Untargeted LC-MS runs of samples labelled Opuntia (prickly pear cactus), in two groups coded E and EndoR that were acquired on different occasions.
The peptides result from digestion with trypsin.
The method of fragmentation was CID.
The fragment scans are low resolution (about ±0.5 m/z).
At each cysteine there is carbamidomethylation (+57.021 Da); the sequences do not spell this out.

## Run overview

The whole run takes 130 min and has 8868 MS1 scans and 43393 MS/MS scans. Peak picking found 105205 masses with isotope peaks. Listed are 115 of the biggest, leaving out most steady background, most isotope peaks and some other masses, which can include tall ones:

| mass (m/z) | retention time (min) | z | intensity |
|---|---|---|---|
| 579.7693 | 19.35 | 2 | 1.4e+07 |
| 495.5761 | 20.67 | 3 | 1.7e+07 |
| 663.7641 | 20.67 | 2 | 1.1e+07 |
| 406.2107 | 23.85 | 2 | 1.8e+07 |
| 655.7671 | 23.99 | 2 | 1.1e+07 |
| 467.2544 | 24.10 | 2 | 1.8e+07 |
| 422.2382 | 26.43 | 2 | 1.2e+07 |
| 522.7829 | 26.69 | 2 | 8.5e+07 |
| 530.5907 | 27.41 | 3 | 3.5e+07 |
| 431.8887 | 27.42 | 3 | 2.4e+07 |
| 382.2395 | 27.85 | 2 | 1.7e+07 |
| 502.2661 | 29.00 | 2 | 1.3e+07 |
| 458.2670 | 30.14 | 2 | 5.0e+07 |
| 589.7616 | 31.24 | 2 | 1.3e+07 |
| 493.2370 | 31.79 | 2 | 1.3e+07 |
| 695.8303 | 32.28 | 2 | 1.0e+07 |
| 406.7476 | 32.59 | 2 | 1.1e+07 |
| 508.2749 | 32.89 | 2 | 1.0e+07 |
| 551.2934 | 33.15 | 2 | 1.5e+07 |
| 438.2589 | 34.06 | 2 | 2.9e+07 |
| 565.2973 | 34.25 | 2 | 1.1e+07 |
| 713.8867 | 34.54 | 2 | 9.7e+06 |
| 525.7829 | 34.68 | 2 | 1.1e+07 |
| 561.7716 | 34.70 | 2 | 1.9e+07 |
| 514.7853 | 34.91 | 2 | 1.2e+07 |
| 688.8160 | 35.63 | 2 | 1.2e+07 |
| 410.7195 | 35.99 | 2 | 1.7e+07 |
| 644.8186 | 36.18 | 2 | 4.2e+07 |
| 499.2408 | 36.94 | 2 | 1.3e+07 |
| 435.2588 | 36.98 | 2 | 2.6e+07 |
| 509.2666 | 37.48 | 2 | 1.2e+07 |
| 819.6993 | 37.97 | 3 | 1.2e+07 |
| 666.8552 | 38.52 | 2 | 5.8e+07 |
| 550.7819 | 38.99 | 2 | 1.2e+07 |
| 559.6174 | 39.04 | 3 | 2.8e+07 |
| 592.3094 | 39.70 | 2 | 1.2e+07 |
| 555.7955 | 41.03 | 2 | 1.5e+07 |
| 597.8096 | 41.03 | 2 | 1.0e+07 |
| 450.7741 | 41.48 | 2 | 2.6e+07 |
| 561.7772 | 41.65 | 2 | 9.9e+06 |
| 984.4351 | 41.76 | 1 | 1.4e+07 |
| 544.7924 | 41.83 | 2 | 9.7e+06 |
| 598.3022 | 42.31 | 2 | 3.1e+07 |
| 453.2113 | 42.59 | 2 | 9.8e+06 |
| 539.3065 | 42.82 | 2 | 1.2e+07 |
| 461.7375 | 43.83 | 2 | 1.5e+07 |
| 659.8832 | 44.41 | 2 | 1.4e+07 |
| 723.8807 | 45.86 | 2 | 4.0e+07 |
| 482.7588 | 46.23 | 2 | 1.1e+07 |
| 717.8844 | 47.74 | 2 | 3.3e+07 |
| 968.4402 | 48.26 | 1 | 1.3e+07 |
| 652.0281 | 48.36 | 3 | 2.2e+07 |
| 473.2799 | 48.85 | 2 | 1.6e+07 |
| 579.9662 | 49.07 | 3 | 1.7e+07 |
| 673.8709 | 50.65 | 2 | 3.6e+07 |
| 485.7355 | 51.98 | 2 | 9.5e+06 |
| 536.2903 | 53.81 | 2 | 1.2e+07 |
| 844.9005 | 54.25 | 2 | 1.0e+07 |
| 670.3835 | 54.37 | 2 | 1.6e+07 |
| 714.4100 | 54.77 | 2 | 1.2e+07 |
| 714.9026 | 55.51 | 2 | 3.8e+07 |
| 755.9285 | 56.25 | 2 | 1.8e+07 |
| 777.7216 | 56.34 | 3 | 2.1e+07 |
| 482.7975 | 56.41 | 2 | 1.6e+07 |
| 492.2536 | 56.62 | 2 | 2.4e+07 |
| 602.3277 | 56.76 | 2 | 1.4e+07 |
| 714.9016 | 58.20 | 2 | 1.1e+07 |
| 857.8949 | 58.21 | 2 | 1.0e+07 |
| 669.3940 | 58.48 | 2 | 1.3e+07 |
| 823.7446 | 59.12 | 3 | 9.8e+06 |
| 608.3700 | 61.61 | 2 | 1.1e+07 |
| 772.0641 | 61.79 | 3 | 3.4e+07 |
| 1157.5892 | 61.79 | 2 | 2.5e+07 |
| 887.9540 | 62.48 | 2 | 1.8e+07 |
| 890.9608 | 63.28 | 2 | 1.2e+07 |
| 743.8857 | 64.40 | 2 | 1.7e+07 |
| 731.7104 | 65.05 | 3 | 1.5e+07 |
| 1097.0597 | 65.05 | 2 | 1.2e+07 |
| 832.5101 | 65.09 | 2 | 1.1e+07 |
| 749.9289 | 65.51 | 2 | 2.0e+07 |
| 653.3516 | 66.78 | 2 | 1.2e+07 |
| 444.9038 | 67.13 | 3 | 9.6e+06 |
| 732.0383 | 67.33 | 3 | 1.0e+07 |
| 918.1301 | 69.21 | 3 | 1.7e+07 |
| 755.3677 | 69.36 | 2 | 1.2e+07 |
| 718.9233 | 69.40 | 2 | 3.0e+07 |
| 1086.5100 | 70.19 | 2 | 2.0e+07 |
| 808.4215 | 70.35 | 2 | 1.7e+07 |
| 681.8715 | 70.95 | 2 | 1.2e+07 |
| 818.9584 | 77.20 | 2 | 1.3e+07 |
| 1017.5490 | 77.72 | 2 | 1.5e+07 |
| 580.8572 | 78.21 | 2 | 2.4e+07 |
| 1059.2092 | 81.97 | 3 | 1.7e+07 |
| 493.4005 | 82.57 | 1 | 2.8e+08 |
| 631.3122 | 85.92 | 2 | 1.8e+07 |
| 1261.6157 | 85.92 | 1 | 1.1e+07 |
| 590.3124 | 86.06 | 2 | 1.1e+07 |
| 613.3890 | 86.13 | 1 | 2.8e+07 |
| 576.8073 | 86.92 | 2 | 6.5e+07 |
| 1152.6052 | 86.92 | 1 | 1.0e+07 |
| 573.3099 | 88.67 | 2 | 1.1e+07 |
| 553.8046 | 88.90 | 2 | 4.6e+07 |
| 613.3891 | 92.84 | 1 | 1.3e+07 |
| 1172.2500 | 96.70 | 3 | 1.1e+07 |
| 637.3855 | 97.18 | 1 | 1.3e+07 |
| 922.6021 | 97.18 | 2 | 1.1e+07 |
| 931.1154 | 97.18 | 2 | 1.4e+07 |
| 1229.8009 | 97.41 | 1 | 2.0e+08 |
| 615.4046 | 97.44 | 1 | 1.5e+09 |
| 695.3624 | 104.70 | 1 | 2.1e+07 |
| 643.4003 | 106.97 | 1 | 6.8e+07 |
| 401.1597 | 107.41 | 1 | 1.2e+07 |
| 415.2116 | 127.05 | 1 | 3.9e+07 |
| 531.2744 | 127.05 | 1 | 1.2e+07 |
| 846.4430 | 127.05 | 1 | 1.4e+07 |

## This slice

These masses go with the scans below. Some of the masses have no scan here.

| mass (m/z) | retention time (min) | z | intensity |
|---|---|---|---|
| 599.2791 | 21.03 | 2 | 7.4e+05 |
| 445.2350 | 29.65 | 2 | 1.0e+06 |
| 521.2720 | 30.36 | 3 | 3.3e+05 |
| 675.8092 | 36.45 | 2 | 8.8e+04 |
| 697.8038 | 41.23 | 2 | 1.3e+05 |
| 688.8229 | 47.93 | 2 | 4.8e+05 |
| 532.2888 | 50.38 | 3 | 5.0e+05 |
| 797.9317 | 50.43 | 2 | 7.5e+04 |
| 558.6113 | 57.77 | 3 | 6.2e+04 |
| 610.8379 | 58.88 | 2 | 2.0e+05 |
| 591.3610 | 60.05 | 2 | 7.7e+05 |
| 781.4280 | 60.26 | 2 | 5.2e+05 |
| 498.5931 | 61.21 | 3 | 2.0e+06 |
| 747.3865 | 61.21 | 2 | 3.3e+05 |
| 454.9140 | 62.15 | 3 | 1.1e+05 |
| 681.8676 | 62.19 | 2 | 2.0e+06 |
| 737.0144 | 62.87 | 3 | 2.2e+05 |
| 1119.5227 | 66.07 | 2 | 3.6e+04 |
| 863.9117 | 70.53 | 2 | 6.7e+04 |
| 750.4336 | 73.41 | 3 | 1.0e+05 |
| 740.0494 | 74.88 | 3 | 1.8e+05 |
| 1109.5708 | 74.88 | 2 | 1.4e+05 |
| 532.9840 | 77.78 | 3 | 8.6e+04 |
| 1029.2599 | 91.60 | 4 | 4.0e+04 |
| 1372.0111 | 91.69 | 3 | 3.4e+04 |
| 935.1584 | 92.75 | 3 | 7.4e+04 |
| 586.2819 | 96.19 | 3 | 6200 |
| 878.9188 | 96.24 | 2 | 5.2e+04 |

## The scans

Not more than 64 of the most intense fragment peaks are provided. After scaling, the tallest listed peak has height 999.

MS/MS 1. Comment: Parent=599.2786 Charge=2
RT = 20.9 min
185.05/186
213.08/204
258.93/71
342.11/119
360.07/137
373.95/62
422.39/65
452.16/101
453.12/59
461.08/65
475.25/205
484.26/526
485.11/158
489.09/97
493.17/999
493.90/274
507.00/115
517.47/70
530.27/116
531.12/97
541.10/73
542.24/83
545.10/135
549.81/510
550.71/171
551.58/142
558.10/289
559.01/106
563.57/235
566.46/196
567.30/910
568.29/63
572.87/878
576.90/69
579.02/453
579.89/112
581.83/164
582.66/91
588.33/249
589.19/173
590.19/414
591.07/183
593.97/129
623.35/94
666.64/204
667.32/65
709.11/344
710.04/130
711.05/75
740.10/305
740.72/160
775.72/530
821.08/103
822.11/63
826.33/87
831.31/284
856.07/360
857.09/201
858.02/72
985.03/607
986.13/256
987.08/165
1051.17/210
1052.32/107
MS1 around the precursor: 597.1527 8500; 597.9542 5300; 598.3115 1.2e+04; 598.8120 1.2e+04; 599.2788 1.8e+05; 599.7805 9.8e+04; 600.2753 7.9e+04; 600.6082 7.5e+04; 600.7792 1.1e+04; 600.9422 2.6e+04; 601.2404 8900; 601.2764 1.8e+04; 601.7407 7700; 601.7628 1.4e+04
Interpretation: VLEM[Oxidation]DSM[Oxidation]NVK - very strong, 99%
Fragment matches: 185.05: a2, 213.08: b2, 342.11: b3, 360.07: y3, 461.08: a4, 489.09: b4, 493.17: y8^2, 507.00: y4, 549.81: y9^2, 576.90: y5-NH3, 590.19: precursor-H2O^2, 593.97: y5, 709.11: y6, 710.04: y6 iso1, 856.07: y7, 857.09: y7 iso1, 985.03: y8, 986.13: y8 iso1, 1051.17: b9, 1052.32: b9 iso1

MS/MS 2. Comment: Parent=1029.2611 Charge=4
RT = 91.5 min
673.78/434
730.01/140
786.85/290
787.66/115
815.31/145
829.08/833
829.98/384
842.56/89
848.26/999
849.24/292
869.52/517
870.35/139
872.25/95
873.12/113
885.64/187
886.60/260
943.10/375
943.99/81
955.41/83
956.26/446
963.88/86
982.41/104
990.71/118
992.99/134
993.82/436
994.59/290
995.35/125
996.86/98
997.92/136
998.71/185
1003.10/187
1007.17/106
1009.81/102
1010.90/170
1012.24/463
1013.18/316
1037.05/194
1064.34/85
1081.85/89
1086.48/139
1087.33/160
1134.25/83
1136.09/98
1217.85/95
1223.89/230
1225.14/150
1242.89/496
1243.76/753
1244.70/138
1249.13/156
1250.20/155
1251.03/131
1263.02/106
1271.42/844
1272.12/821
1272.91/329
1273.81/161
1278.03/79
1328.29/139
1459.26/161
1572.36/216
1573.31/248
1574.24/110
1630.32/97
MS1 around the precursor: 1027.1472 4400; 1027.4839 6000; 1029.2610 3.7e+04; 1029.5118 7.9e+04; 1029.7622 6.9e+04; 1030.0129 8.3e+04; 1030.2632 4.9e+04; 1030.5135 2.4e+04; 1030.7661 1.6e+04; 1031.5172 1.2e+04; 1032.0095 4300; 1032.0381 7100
Interpretation: NPAYPDTLYVDPLIGPDTVSTM[Oxidation]PDQALLAFIDHGTPSR - strong, 90%
Fragment matches: 829.08: y23^3, 848.26: y24^3, 869.52: y16^2, 872.25: b8, 943.10: y17^2, 956.26: y27^3, 1037.05: y19^2, 1081.85: y30^3, 1086.48: y20^2, 1223.89: y34^3, 1242.89: y23^2, 1271.42: y24^2, 1278.03: y35^3, 1328.29: y25^2

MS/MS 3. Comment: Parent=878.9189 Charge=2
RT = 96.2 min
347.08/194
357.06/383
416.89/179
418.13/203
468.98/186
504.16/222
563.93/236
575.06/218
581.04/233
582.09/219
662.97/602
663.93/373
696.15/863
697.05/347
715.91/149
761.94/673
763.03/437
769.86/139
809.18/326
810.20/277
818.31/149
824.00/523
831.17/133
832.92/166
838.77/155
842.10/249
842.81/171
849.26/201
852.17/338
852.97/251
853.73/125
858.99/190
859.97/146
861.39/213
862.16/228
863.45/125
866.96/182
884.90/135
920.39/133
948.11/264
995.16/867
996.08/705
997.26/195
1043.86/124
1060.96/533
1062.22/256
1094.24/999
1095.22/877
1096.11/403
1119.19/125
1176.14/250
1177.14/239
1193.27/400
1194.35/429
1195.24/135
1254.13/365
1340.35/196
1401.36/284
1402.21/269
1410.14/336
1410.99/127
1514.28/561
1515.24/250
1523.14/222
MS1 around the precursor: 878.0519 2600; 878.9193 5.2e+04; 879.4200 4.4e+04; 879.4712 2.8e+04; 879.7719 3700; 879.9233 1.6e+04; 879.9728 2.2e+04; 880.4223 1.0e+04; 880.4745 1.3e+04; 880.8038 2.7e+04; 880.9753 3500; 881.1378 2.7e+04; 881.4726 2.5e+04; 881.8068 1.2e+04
Interpretation: DDADFVVDALDYALSK - very strong, 99%
Fragment matches: 416.89: b4, 563.93: b5, 581.04: y5, 662.97: b6, 696.15: y6, 697.05: y6 iso1, 761.94: b7, 809.18: y7, 858.99: b8-H2O, 862.16: y8-H2O, 948.11: b9, 995.16: y9, 1094.24: y10, 1095.22: y10 iso1, 1176.14: b11, 1193.27: y11, 1340.35: y12

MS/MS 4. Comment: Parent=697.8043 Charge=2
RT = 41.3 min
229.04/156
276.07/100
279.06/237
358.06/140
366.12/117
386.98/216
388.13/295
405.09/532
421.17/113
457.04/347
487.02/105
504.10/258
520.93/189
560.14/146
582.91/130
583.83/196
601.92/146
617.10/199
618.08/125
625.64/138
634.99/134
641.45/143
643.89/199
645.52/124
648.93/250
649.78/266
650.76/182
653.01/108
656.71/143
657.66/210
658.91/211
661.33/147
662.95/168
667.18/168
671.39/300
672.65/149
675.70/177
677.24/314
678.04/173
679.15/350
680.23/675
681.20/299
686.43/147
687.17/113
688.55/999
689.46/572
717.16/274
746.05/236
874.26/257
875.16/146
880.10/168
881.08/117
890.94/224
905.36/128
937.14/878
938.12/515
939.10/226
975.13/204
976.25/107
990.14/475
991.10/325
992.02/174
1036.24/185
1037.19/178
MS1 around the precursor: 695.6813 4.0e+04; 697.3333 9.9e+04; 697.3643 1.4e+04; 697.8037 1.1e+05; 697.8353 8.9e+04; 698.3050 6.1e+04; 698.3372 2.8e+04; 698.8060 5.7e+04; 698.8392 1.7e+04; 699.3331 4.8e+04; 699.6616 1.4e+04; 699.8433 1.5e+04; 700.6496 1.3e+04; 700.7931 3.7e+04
Interpretation: [Formyl]-M[Oxidation]DETGAELVEEK - strong, 85%
Fragment matches: 276.07: y2, 386.98: y3-H2O, 405.09: y3, 487.02: y4-NH3, 504.10: y4, 520.93: b4, 617.10: y5, 648.93: b6, 688.55: precursor-H2O^2, 746.05: y6, 874.26: y8, 875.16: y8 iso1, 890.94: b8, 975.13: y9, 976.25: y9 iso1, 990.14: b9, 991.10: b9 iso1

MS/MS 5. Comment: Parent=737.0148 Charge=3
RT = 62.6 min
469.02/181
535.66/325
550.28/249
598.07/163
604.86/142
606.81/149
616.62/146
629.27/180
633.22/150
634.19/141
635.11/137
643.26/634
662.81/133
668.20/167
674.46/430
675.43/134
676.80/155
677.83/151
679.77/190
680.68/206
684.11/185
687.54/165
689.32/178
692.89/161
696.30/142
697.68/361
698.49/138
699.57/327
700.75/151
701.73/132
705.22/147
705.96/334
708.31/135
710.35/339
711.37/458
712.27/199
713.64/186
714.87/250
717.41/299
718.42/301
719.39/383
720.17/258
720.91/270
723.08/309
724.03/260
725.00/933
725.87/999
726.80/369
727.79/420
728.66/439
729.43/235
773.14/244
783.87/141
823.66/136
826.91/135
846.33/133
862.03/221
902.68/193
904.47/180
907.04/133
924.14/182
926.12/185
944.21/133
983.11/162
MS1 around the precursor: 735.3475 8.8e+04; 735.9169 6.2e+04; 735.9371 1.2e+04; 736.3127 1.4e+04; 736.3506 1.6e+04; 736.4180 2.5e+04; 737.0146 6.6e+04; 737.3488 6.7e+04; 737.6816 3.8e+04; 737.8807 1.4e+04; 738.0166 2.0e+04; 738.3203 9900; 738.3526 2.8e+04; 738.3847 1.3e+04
Interpretation: GLSMSSTFIGNSTSIQEM[Oxidation]FR - weak, 40%
Fragment matches: 598.07: y4, 643.26: y11^2

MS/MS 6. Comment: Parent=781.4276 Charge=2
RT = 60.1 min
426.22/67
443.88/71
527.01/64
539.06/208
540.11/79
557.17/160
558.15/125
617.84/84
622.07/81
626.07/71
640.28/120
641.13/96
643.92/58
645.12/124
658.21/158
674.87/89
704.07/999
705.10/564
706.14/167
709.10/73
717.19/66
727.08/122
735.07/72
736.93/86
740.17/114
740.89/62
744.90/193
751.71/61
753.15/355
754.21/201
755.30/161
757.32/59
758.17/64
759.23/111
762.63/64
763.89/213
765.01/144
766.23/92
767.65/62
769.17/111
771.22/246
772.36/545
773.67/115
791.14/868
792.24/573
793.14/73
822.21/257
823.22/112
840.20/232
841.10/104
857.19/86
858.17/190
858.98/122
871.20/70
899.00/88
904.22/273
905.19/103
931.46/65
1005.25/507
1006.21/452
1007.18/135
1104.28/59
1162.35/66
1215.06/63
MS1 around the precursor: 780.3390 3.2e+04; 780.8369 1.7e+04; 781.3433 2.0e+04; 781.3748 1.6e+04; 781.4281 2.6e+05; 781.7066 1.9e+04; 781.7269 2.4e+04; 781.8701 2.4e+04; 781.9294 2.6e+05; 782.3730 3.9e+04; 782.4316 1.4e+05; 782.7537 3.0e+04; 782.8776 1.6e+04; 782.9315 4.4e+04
Interpretation: ITADGVTISPPYSLK - strong, 90%
Fragment matches: 539.06: b6-H2O, 540.11: b6-H2O iso1, 557.17: b6, 658.21: b7, 704.07: y6, 705.10: y6 iso1, 753.15: b8-H2O, 754.21: b8-H2O iso1, 771.22: b8, 772.36: precursor-H2O^2, 791.14: y7, 792.24: y7 iso1, 840.20: b9-H2O, 841.10: b9-H2O iso1, 858.17: b9, 858.98: b9 iso1, 904.22: y8, 905.19: y8 iso1, 1005.25: y9, 1104.28: y10

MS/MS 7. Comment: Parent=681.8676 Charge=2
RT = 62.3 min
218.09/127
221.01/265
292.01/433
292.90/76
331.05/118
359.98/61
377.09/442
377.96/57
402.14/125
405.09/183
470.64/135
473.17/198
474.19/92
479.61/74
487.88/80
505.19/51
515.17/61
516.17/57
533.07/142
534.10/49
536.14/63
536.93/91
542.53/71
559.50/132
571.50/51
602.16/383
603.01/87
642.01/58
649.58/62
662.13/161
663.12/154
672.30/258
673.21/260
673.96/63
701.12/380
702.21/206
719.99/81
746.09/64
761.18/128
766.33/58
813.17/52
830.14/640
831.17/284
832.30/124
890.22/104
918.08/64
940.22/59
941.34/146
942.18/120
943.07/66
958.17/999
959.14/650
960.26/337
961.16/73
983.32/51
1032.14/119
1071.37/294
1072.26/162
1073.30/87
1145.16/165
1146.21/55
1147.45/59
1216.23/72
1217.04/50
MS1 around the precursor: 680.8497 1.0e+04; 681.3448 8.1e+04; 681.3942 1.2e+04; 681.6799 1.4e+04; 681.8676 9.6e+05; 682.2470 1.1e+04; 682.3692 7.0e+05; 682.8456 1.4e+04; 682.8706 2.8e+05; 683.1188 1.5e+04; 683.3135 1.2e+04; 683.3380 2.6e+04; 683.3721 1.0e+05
Interpretation: YGAIQEVEAAIAK - very strong, 99%
Fragment matches: 218.09: y2, 221.01: b2, 292.01: b3, 331.05: y3, 377.09: a4, 402.14: y4, 405.09: b4, 473.17: y5, 479.61: y9^2, 505.19: a5, 515.17: b5-H2O, 533.07: b5, 534.10: b5 iso1, 536.14: y10^2, 602.16: y6, 603.01: y6 iso1, 662.13: b6, 701.12: y7, 702.21: y7 iso1, 761.18: b7, 813.17: y8-NH3, 830.14: y8, 831.17: y8 iso1, 890.22: b8, 940.22: y9-H2O, 941.34: y9-NH3, 958.17: y9, 959.14: y9 iso1, 1032.14: b10, 1071.37: y10, 1072.26: y10 iso1, 1145.16: b11, 1146.21: b11 iso1

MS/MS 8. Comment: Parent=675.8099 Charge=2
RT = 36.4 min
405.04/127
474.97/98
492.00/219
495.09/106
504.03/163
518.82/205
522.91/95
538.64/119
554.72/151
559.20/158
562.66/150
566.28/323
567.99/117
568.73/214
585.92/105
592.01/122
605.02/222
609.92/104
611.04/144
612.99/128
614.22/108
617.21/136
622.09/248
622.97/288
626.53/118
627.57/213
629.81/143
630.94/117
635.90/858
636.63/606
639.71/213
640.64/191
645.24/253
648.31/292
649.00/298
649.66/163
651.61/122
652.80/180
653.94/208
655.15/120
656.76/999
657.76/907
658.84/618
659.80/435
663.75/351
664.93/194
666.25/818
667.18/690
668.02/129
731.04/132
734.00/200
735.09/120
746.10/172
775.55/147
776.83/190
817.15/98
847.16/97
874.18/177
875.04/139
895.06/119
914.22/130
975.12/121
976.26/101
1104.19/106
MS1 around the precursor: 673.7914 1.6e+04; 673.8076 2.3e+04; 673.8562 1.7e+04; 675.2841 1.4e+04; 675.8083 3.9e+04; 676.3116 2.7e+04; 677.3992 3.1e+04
Interpretation: MDETGAELVEEK - strong, 90%
Fragment matches: 405.04: y3, 617.21: y5

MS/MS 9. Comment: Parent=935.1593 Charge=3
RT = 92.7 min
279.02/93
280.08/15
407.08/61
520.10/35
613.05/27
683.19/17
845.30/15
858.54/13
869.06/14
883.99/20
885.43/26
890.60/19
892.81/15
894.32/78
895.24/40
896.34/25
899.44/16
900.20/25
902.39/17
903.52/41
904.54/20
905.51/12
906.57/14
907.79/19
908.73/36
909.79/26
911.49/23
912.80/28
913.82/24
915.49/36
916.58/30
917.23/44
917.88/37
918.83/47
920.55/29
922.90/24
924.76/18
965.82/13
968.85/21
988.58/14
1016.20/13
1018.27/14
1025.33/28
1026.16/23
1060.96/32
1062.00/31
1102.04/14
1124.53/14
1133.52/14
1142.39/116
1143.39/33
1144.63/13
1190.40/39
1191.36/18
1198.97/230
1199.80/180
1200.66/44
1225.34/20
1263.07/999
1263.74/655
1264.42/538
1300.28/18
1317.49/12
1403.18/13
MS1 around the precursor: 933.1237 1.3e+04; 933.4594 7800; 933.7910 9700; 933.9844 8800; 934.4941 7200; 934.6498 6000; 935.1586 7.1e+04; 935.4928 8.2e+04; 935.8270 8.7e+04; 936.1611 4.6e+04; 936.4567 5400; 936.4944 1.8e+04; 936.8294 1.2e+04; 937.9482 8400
Interpretation: VHILPIDDTIEGVTGNLFDAYLKPY - strong, 90%
Fragment matches: 279.02: y2, 407.08: y3, 520.10: y4, 894.32: b17^2, 903.52: b8, 904.54: b8 iso1, 1025.33: b19^2, 1060.96: b20^2, 1142.39: b21^2, 1198.97: b22^2, 1263.07: b23^2

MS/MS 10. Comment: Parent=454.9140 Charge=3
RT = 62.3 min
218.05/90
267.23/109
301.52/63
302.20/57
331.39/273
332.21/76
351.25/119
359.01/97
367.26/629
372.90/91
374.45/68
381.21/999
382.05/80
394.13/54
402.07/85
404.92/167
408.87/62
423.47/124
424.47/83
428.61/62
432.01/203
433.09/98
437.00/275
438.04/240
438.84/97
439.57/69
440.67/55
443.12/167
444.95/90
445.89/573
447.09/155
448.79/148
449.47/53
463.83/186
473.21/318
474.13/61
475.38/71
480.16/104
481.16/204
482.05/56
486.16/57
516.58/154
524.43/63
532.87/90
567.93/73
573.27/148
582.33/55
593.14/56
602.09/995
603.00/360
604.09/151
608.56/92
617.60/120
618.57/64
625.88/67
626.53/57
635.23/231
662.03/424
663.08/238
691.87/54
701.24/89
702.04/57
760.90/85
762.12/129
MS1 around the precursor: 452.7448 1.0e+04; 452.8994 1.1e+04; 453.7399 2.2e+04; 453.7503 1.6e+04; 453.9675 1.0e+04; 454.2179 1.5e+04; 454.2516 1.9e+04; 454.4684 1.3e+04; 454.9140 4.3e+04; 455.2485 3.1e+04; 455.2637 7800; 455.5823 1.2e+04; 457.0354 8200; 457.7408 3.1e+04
Same neutral mass as scan 7, at another charge and at about the same time. Recurring here: that scan's b4, b5, b6, y2, y4, y5, y6 and y7.
Interpretation: YGAIQEVEAAIAK - very strong, 99%
Fragment matches: 218.05: y2, 301.52: y6^2, 331.39: b6^2, 351.25: y7^2, 381.21: b7^2, 402.07: y4, 404.92: b4, 445.89: b8^2, 448.79: precursor-H2O^3, 473.21: y5, 474.13: y5 iso1, 481.16: b9^2, 516.58: b10^2, 532.87: b5, 573.27: b11^2, 602.09: y6, 603.00: y6 iso1, 608.56: b12^2, 662.03: b6, 663.08: b6 iso1, 701.24: y7

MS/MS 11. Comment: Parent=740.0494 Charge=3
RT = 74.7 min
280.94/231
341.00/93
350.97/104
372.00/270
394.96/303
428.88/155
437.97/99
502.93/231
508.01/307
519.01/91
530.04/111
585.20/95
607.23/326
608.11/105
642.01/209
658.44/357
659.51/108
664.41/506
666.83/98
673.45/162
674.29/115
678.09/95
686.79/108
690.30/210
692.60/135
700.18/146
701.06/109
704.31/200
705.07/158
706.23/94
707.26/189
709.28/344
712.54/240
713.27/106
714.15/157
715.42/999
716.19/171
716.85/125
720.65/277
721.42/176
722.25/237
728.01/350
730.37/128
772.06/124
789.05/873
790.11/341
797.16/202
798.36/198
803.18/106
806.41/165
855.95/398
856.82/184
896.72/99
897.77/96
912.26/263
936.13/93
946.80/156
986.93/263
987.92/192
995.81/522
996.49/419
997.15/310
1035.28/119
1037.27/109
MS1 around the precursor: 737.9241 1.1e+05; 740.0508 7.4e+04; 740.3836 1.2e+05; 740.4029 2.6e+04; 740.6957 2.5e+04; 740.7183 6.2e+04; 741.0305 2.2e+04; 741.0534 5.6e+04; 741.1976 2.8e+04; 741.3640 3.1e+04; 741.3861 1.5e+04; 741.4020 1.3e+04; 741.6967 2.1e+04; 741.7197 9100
Interpretation: LNPTSEFPPGLEDTLVLTM[Oxidation]K - very strong, 99%
Fragment matches: 394.96: y3, 508.01: y4, 607.23: y5, 608.11: y5 iso1, 642.01: b6, 666.83: y12^2, 715.42: y13^2, 789.05: y14^2 or b7, 806.41: b15^2, 855.95: b16^2, 896.72: y16^2, 912.26: b17^2, 936.13: y8, 995.81: y18^2

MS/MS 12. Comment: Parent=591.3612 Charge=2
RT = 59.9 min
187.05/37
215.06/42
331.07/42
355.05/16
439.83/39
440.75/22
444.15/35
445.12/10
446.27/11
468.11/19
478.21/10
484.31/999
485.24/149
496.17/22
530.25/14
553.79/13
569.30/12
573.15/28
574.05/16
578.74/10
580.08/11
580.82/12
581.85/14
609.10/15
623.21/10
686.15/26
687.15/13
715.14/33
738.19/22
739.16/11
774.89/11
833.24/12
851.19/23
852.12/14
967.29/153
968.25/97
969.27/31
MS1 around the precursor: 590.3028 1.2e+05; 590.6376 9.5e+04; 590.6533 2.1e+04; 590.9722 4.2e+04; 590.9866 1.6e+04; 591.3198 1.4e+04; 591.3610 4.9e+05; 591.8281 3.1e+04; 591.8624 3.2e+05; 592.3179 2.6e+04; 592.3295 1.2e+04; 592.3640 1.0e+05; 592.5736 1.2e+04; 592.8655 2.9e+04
Interpretation: TIPAILEIPSK - very strong, 99%
Fragment matches: 187.05: a2, 215.06: b2, 331.07: y3, 444.15: y4, 445.12: y4 iso1, 484.31: y9^2, 496.17: b5, 573.15: y5, 686.15: y6, 687.15: y6 iso1, 738.19: b7, 739.16: b7 iso1, 851.19: b8, 852.12: b8 iso1, 967.29: y9, 968.25: y9 iso1

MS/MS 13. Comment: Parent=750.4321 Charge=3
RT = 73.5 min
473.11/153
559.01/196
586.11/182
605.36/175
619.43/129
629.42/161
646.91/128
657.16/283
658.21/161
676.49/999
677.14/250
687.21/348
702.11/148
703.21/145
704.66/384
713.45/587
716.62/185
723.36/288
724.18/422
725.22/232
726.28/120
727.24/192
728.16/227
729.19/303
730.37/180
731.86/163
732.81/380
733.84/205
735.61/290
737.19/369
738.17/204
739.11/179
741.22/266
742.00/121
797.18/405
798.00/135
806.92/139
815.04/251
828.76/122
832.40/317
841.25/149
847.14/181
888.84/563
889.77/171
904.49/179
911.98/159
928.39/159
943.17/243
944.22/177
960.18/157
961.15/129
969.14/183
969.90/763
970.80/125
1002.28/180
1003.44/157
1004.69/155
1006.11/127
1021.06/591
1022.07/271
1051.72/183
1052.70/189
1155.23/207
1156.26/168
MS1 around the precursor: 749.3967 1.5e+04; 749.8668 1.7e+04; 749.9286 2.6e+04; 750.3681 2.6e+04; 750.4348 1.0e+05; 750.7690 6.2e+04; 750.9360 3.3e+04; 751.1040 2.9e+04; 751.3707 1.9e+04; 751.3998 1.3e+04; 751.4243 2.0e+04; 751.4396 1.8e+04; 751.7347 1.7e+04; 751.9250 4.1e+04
Interpretation: not identified

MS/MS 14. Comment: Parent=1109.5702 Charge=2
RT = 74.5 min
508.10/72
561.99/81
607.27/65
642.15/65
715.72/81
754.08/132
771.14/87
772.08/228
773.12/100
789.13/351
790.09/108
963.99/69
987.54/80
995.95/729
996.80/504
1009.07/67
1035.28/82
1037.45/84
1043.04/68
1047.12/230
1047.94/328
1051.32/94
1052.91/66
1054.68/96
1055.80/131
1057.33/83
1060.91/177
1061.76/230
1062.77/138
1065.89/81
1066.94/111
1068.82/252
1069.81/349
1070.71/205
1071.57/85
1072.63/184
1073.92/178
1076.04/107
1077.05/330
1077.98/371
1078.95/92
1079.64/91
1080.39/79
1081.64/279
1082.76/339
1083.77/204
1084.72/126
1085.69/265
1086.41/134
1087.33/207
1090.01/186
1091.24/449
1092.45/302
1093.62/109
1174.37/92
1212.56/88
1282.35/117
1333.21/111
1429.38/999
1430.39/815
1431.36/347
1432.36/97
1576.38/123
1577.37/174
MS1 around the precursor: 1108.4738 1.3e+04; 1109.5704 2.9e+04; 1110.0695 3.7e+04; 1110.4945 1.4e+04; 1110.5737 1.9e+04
Same neutral mass as scan 11, at another charge and at about the same time. Shared peaks include scan 11's b6, y4, y5, y13^2 and y18^2.
Interpretation: LNPTSEFPPGLEDTLVLTM[Oxidation]K - strong, 90%
Fragment matches: 508.10: y4, 607.27: y5, 642.15: b6, 715.72: y13^2, 789.13: y14^2 or b7, 995.95: y18^2, 1052.91: y19^2

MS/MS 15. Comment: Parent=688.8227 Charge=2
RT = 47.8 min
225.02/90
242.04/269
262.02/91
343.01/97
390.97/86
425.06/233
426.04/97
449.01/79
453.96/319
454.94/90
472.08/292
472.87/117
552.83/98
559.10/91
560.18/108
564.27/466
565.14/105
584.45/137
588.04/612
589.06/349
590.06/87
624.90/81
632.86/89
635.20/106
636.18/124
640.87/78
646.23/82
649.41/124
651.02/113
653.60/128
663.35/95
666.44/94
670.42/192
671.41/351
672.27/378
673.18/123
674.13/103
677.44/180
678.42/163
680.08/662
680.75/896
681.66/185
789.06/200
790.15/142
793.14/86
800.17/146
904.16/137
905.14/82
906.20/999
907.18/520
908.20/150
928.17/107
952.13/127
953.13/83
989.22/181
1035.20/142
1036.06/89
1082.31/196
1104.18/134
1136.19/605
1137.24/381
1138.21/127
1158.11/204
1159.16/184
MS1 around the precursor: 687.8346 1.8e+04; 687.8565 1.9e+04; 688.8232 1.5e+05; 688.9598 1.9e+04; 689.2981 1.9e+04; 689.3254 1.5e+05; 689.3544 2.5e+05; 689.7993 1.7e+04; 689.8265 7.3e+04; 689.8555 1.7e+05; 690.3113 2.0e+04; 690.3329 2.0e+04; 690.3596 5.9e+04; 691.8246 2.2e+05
Interpretation: FADDQLVYYDK - very strong, 99%
Fragment matches: 262.02: y2, 425.06: y3, 449.01: b4, 559.10: b5-H2O, 588.04: y4, 680.08: precursor-H2O^2, 789.06: b7, 800.17: y6, 928.17: y7, 952.13: b8, 953.13: b8 iso1, 1158.11: y9, 1159.16: y9 iso1

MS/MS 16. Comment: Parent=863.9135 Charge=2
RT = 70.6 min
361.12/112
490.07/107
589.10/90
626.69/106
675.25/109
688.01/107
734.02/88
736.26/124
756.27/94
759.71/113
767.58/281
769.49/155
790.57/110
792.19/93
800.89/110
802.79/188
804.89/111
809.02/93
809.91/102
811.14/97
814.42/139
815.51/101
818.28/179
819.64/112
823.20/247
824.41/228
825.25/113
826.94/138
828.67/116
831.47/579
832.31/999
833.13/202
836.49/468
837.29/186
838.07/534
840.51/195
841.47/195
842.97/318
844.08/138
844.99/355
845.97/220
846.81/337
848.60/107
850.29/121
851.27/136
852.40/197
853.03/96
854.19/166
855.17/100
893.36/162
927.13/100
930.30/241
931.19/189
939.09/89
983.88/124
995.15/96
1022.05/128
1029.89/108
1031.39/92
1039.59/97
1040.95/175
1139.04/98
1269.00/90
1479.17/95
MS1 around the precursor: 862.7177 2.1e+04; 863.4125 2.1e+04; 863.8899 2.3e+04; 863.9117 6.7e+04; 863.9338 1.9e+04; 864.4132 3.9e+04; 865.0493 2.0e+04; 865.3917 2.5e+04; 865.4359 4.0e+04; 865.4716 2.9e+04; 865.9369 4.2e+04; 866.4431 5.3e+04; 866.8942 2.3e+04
Interpretation: [Gln->pyro-Glu]-QFYEM[Oxidation]VGHFVEITK - strong, 90%
Fragment matches: 361.12: y3, 490.07: y4, 589.10: y10^2 or y5, 736.26: y6

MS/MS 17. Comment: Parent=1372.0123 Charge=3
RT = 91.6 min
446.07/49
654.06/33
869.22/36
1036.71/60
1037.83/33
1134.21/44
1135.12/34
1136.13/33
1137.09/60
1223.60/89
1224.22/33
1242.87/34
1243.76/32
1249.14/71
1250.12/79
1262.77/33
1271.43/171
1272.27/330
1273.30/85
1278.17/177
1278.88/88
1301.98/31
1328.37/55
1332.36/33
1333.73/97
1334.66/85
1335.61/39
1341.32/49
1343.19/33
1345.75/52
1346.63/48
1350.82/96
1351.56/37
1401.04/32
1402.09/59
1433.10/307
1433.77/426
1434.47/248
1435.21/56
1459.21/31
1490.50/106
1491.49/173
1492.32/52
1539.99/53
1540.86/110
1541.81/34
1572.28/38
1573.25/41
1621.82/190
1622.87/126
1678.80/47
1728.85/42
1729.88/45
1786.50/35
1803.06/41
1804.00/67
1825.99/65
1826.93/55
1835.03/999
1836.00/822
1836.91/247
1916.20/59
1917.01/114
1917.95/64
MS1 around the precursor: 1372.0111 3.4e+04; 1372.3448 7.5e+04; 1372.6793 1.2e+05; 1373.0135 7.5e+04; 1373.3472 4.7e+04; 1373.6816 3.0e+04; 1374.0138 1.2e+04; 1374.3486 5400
Same neutral mass as scan 2, at another charge and at about the same time. Shared peaks include that scan's y24^2, y34^3 and y35^3.
Interpretation: NPAYPDTLYVDPLIGPDTVSTM[Oxidation]PDQALLAFIDHGTPSR - strong, 90%
Fragment matches: 446.07: b4, 1137.09: y21^2, 1223.60: y34^3, 1262.77: y24-H2O^2, 1271.43: y24^2, 1278.17: y35^3, 1433.10: y27^2, 1490.50: y28^2, 1621.82: y30^2, 1728.85: y32^2, 1786.50: y33^2, 1825.99: y34-H2O^2, 1835.03: y34^2

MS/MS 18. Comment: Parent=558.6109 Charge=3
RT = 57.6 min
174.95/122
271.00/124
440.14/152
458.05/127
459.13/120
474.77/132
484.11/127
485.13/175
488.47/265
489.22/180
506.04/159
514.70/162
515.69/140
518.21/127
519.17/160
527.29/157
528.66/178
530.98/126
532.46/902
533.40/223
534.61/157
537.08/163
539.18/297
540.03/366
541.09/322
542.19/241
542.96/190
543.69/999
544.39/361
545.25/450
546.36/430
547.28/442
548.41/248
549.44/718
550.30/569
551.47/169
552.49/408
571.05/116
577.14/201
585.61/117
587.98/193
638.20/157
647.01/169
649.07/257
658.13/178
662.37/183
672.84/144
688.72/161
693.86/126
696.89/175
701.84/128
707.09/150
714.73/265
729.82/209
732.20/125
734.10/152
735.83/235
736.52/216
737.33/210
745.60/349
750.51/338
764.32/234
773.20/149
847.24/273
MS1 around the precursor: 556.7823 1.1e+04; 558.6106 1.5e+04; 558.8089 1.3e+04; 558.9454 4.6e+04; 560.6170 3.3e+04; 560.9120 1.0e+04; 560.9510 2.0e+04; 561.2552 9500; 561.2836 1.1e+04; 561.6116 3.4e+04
Interpretation: NAGPEDLVATEAM[Oxidation]LAR - strong, 90%
Fragment matches: 174.95: y1, 489.22: y9^2 or y4-NH3, 549.44: b11^2, 577.14: y5, 750.51: b15^2

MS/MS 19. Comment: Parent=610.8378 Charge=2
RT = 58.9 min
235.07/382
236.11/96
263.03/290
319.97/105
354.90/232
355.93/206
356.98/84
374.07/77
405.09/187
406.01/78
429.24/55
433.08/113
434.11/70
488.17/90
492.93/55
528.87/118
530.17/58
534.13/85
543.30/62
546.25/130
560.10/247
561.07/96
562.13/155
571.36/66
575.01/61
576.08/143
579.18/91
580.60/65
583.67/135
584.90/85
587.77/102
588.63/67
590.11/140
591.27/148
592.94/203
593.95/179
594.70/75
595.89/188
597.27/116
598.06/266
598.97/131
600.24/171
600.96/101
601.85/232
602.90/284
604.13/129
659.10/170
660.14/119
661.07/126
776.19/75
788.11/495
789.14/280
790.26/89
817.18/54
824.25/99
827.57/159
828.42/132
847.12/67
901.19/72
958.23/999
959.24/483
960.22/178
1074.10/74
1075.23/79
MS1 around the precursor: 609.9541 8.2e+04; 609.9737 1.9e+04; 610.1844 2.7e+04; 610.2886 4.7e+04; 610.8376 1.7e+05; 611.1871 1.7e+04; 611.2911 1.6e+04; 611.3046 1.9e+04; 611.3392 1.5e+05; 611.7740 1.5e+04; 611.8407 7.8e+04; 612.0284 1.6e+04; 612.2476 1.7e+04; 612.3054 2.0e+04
Interpretation: YVGIEVWQVK - moderate, 75% / YVGLEVWQVK - very weak, 20%
These differ only by I and L, which have the same mass.
Fragment matches under the best match: 235.07: a2, 263.03: b2, 319.97: b3, 374.07: y3, 405.09: a4, 433.08: b4, 560.10: y4, 561.07: y4 iso1, 562.13: b5, 601.85: precursor-H2O^2, 659.10: y5, 661.07: b6, 788.11: y6, 789.14: y6 iso1, 847.12: b7, 901.19: y7, 958.23: y8, 959.24: y8 iso1

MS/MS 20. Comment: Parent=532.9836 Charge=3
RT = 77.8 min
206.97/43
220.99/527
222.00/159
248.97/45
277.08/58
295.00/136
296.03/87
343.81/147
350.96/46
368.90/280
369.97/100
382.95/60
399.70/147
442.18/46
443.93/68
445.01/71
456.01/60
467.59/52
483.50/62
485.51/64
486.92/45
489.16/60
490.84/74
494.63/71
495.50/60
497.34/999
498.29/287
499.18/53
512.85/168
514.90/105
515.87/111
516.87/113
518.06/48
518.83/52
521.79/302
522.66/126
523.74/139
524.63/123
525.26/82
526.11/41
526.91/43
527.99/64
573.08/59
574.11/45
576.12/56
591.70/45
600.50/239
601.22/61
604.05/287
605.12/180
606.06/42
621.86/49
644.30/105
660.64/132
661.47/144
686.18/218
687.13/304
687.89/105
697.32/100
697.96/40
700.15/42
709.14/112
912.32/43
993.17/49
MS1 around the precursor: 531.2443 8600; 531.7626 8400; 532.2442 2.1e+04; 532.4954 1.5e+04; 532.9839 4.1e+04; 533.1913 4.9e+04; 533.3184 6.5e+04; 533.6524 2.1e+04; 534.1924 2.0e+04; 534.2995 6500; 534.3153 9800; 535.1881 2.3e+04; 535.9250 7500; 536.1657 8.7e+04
Interpretation: LYEVVPPILQQLGK - strong, 90%
Fragment matches: 277.08: b2, 343.81: y6^2, 399.70: b7^2, 497.34: y9^2, 512.85: b9^2, 686.18: y6, 697.32: b12^2

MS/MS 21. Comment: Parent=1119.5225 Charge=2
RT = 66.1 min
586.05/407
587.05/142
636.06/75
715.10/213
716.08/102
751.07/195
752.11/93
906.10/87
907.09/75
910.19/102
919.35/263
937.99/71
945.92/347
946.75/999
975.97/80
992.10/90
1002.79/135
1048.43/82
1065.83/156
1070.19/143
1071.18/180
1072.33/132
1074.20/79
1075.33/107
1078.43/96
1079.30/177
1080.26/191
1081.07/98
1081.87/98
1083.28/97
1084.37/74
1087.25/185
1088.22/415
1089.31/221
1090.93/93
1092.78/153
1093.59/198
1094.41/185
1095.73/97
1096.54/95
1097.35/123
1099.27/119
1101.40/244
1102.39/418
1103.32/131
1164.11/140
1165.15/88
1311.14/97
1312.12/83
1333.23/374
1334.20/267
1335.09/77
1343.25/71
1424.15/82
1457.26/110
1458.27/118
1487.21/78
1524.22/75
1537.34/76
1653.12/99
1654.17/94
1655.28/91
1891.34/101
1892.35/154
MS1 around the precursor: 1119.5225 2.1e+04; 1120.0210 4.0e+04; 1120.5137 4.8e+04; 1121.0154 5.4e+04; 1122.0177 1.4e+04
Interpretation: SAENLGELLM[Oxidation]GDQIDNSPYR - weak, 45% / SAENLGEILM[Oxidation]GDQIDNSPYR - weak, 45%
These differ only by I and L, which have the same mass.
Fragment matches under the best match: 636.06: y5, 975.97: y17^2

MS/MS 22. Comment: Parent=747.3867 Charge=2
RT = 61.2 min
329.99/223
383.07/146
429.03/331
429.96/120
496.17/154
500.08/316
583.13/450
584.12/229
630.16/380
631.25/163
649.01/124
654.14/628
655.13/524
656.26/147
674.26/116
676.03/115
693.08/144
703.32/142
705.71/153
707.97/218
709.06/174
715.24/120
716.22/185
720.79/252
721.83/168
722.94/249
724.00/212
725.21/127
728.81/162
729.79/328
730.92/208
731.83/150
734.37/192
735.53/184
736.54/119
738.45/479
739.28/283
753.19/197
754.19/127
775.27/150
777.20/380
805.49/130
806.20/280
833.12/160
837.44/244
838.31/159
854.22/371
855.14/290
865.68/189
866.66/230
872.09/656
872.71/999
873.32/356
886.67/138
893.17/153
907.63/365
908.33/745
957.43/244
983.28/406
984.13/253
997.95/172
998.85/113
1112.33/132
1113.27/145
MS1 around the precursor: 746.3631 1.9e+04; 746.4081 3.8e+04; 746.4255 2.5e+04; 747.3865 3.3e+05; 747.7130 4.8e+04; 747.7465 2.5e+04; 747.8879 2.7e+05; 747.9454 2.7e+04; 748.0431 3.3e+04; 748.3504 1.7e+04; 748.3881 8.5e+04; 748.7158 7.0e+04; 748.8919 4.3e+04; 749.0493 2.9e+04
Interpretation: FSFEETVASLHVK - very strong, 99%
Fragment matches: 383.07: y3, 496.17: y4, 583.13: y5, 584.12: y5 iso1, 630.16: y11^2, 654.14: y6, 738.45: precursor-H2O^2, 753.19: y7, 854.22: y8, 893.17: b8-H2O, 983.28: y9, 984.13: y9 iso1, 1112.33: y10

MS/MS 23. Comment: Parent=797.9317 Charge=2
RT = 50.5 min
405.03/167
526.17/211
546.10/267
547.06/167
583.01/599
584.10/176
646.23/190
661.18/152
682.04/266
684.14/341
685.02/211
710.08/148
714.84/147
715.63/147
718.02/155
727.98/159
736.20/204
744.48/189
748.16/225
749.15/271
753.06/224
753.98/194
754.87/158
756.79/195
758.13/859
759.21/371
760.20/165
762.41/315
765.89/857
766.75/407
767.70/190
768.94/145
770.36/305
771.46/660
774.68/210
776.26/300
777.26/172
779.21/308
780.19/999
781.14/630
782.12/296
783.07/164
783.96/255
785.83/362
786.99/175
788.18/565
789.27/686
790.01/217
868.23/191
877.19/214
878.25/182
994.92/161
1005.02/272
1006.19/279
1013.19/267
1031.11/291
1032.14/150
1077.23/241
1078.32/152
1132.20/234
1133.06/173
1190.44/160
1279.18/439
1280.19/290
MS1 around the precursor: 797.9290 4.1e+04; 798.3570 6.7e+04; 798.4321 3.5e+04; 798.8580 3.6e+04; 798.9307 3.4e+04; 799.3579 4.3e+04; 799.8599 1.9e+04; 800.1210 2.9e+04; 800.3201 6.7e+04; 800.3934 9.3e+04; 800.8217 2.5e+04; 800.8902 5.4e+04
Interpretation: M[Oxidation]KEIAEAFLGQTIK - strong, 90%
Fragment matches: 405.03: b3, 546.10: y5, 718.02: b6, 877.19: y8, 1006.19: y9, 1077.23: y10, 1078.32: y10 iso1, 1190.44: y11

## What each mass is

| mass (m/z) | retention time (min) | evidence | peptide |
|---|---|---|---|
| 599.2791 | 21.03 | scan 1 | VLEM[Oxidation]DSM[Oxidation]NVK |
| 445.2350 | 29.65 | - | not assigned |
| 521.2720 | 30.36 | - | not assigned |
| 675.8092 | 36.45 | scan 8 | MDETGAELVEEK |
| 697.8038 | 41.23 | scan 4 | [Formyl]-M[Oxidation]DETGAELVEEK |
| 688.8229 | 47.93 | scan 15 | FADDQLVYYDK |
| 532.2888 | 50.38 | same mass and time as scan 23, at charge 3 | M[Oxidation]KEIAEAFLGQTIK |
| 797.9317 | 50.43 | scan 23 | M[Oxidation]KEIAEAFLGQTIK |
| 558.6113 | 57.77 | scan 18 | NAGPEDLVATEAM[Oxidation]LAR |
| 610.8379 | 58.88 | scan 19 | YVGIEVWQVK (I or L uncertain) |
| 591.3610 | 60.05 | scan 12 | TIPAILEIPSK |
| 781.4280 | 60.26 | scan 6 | ITADGVTISPPYSLK |
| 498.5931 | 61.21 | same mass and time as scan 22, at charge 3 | FSFEETVASLHVK |
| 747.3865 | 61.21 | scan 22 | FSFEETVASLHVK |
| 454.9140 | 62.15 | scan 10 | YGAIQEVEAAIAK |
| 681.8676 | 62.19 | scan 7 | YGAIQEVEAAIAK |
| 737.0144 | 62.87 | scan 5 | GLSMSSTFIGNSTSIQEM[Oxidation]FR (only a guess) |
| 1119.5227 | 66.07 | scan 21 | SAENLGELLM[Oxidation]GDQIDNSPYR (I or L uncertain) |
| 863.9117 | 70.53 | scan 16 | [Gln->pyro-Glu]-QFYEM[Oxidation]VGHFVEITK |
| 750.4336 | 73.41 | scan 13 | not assigned |
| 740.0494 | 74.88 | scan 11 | LNPTSEFPPGLEDTLVLTM[Oxidation]K |
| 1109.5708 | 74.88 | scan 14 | LNPTSEFPPGLEDTLVLTM[Oxidation]K |
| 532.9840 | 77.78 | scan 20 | LYEVVPPILQQLGK |
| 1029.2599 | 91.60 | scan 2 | NPAYPDTLYVDPLIGPDTVSTM[Oxidation]PDQALLAFIDHGTPSR |
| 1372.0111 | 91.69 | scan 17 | NPAYPDTLYVDPLIGPDTVSTM[Oxidation]PDQALLAFIDHGTPSR |
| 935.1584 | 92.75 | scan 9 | VHILPIDDTIEGVTGNLFDAYLKPY |
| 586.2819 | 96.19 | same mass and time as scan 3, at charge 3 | DDADFVVDALDYALSK |
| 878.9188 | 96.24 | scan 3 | DDADFVVDALDYALSK |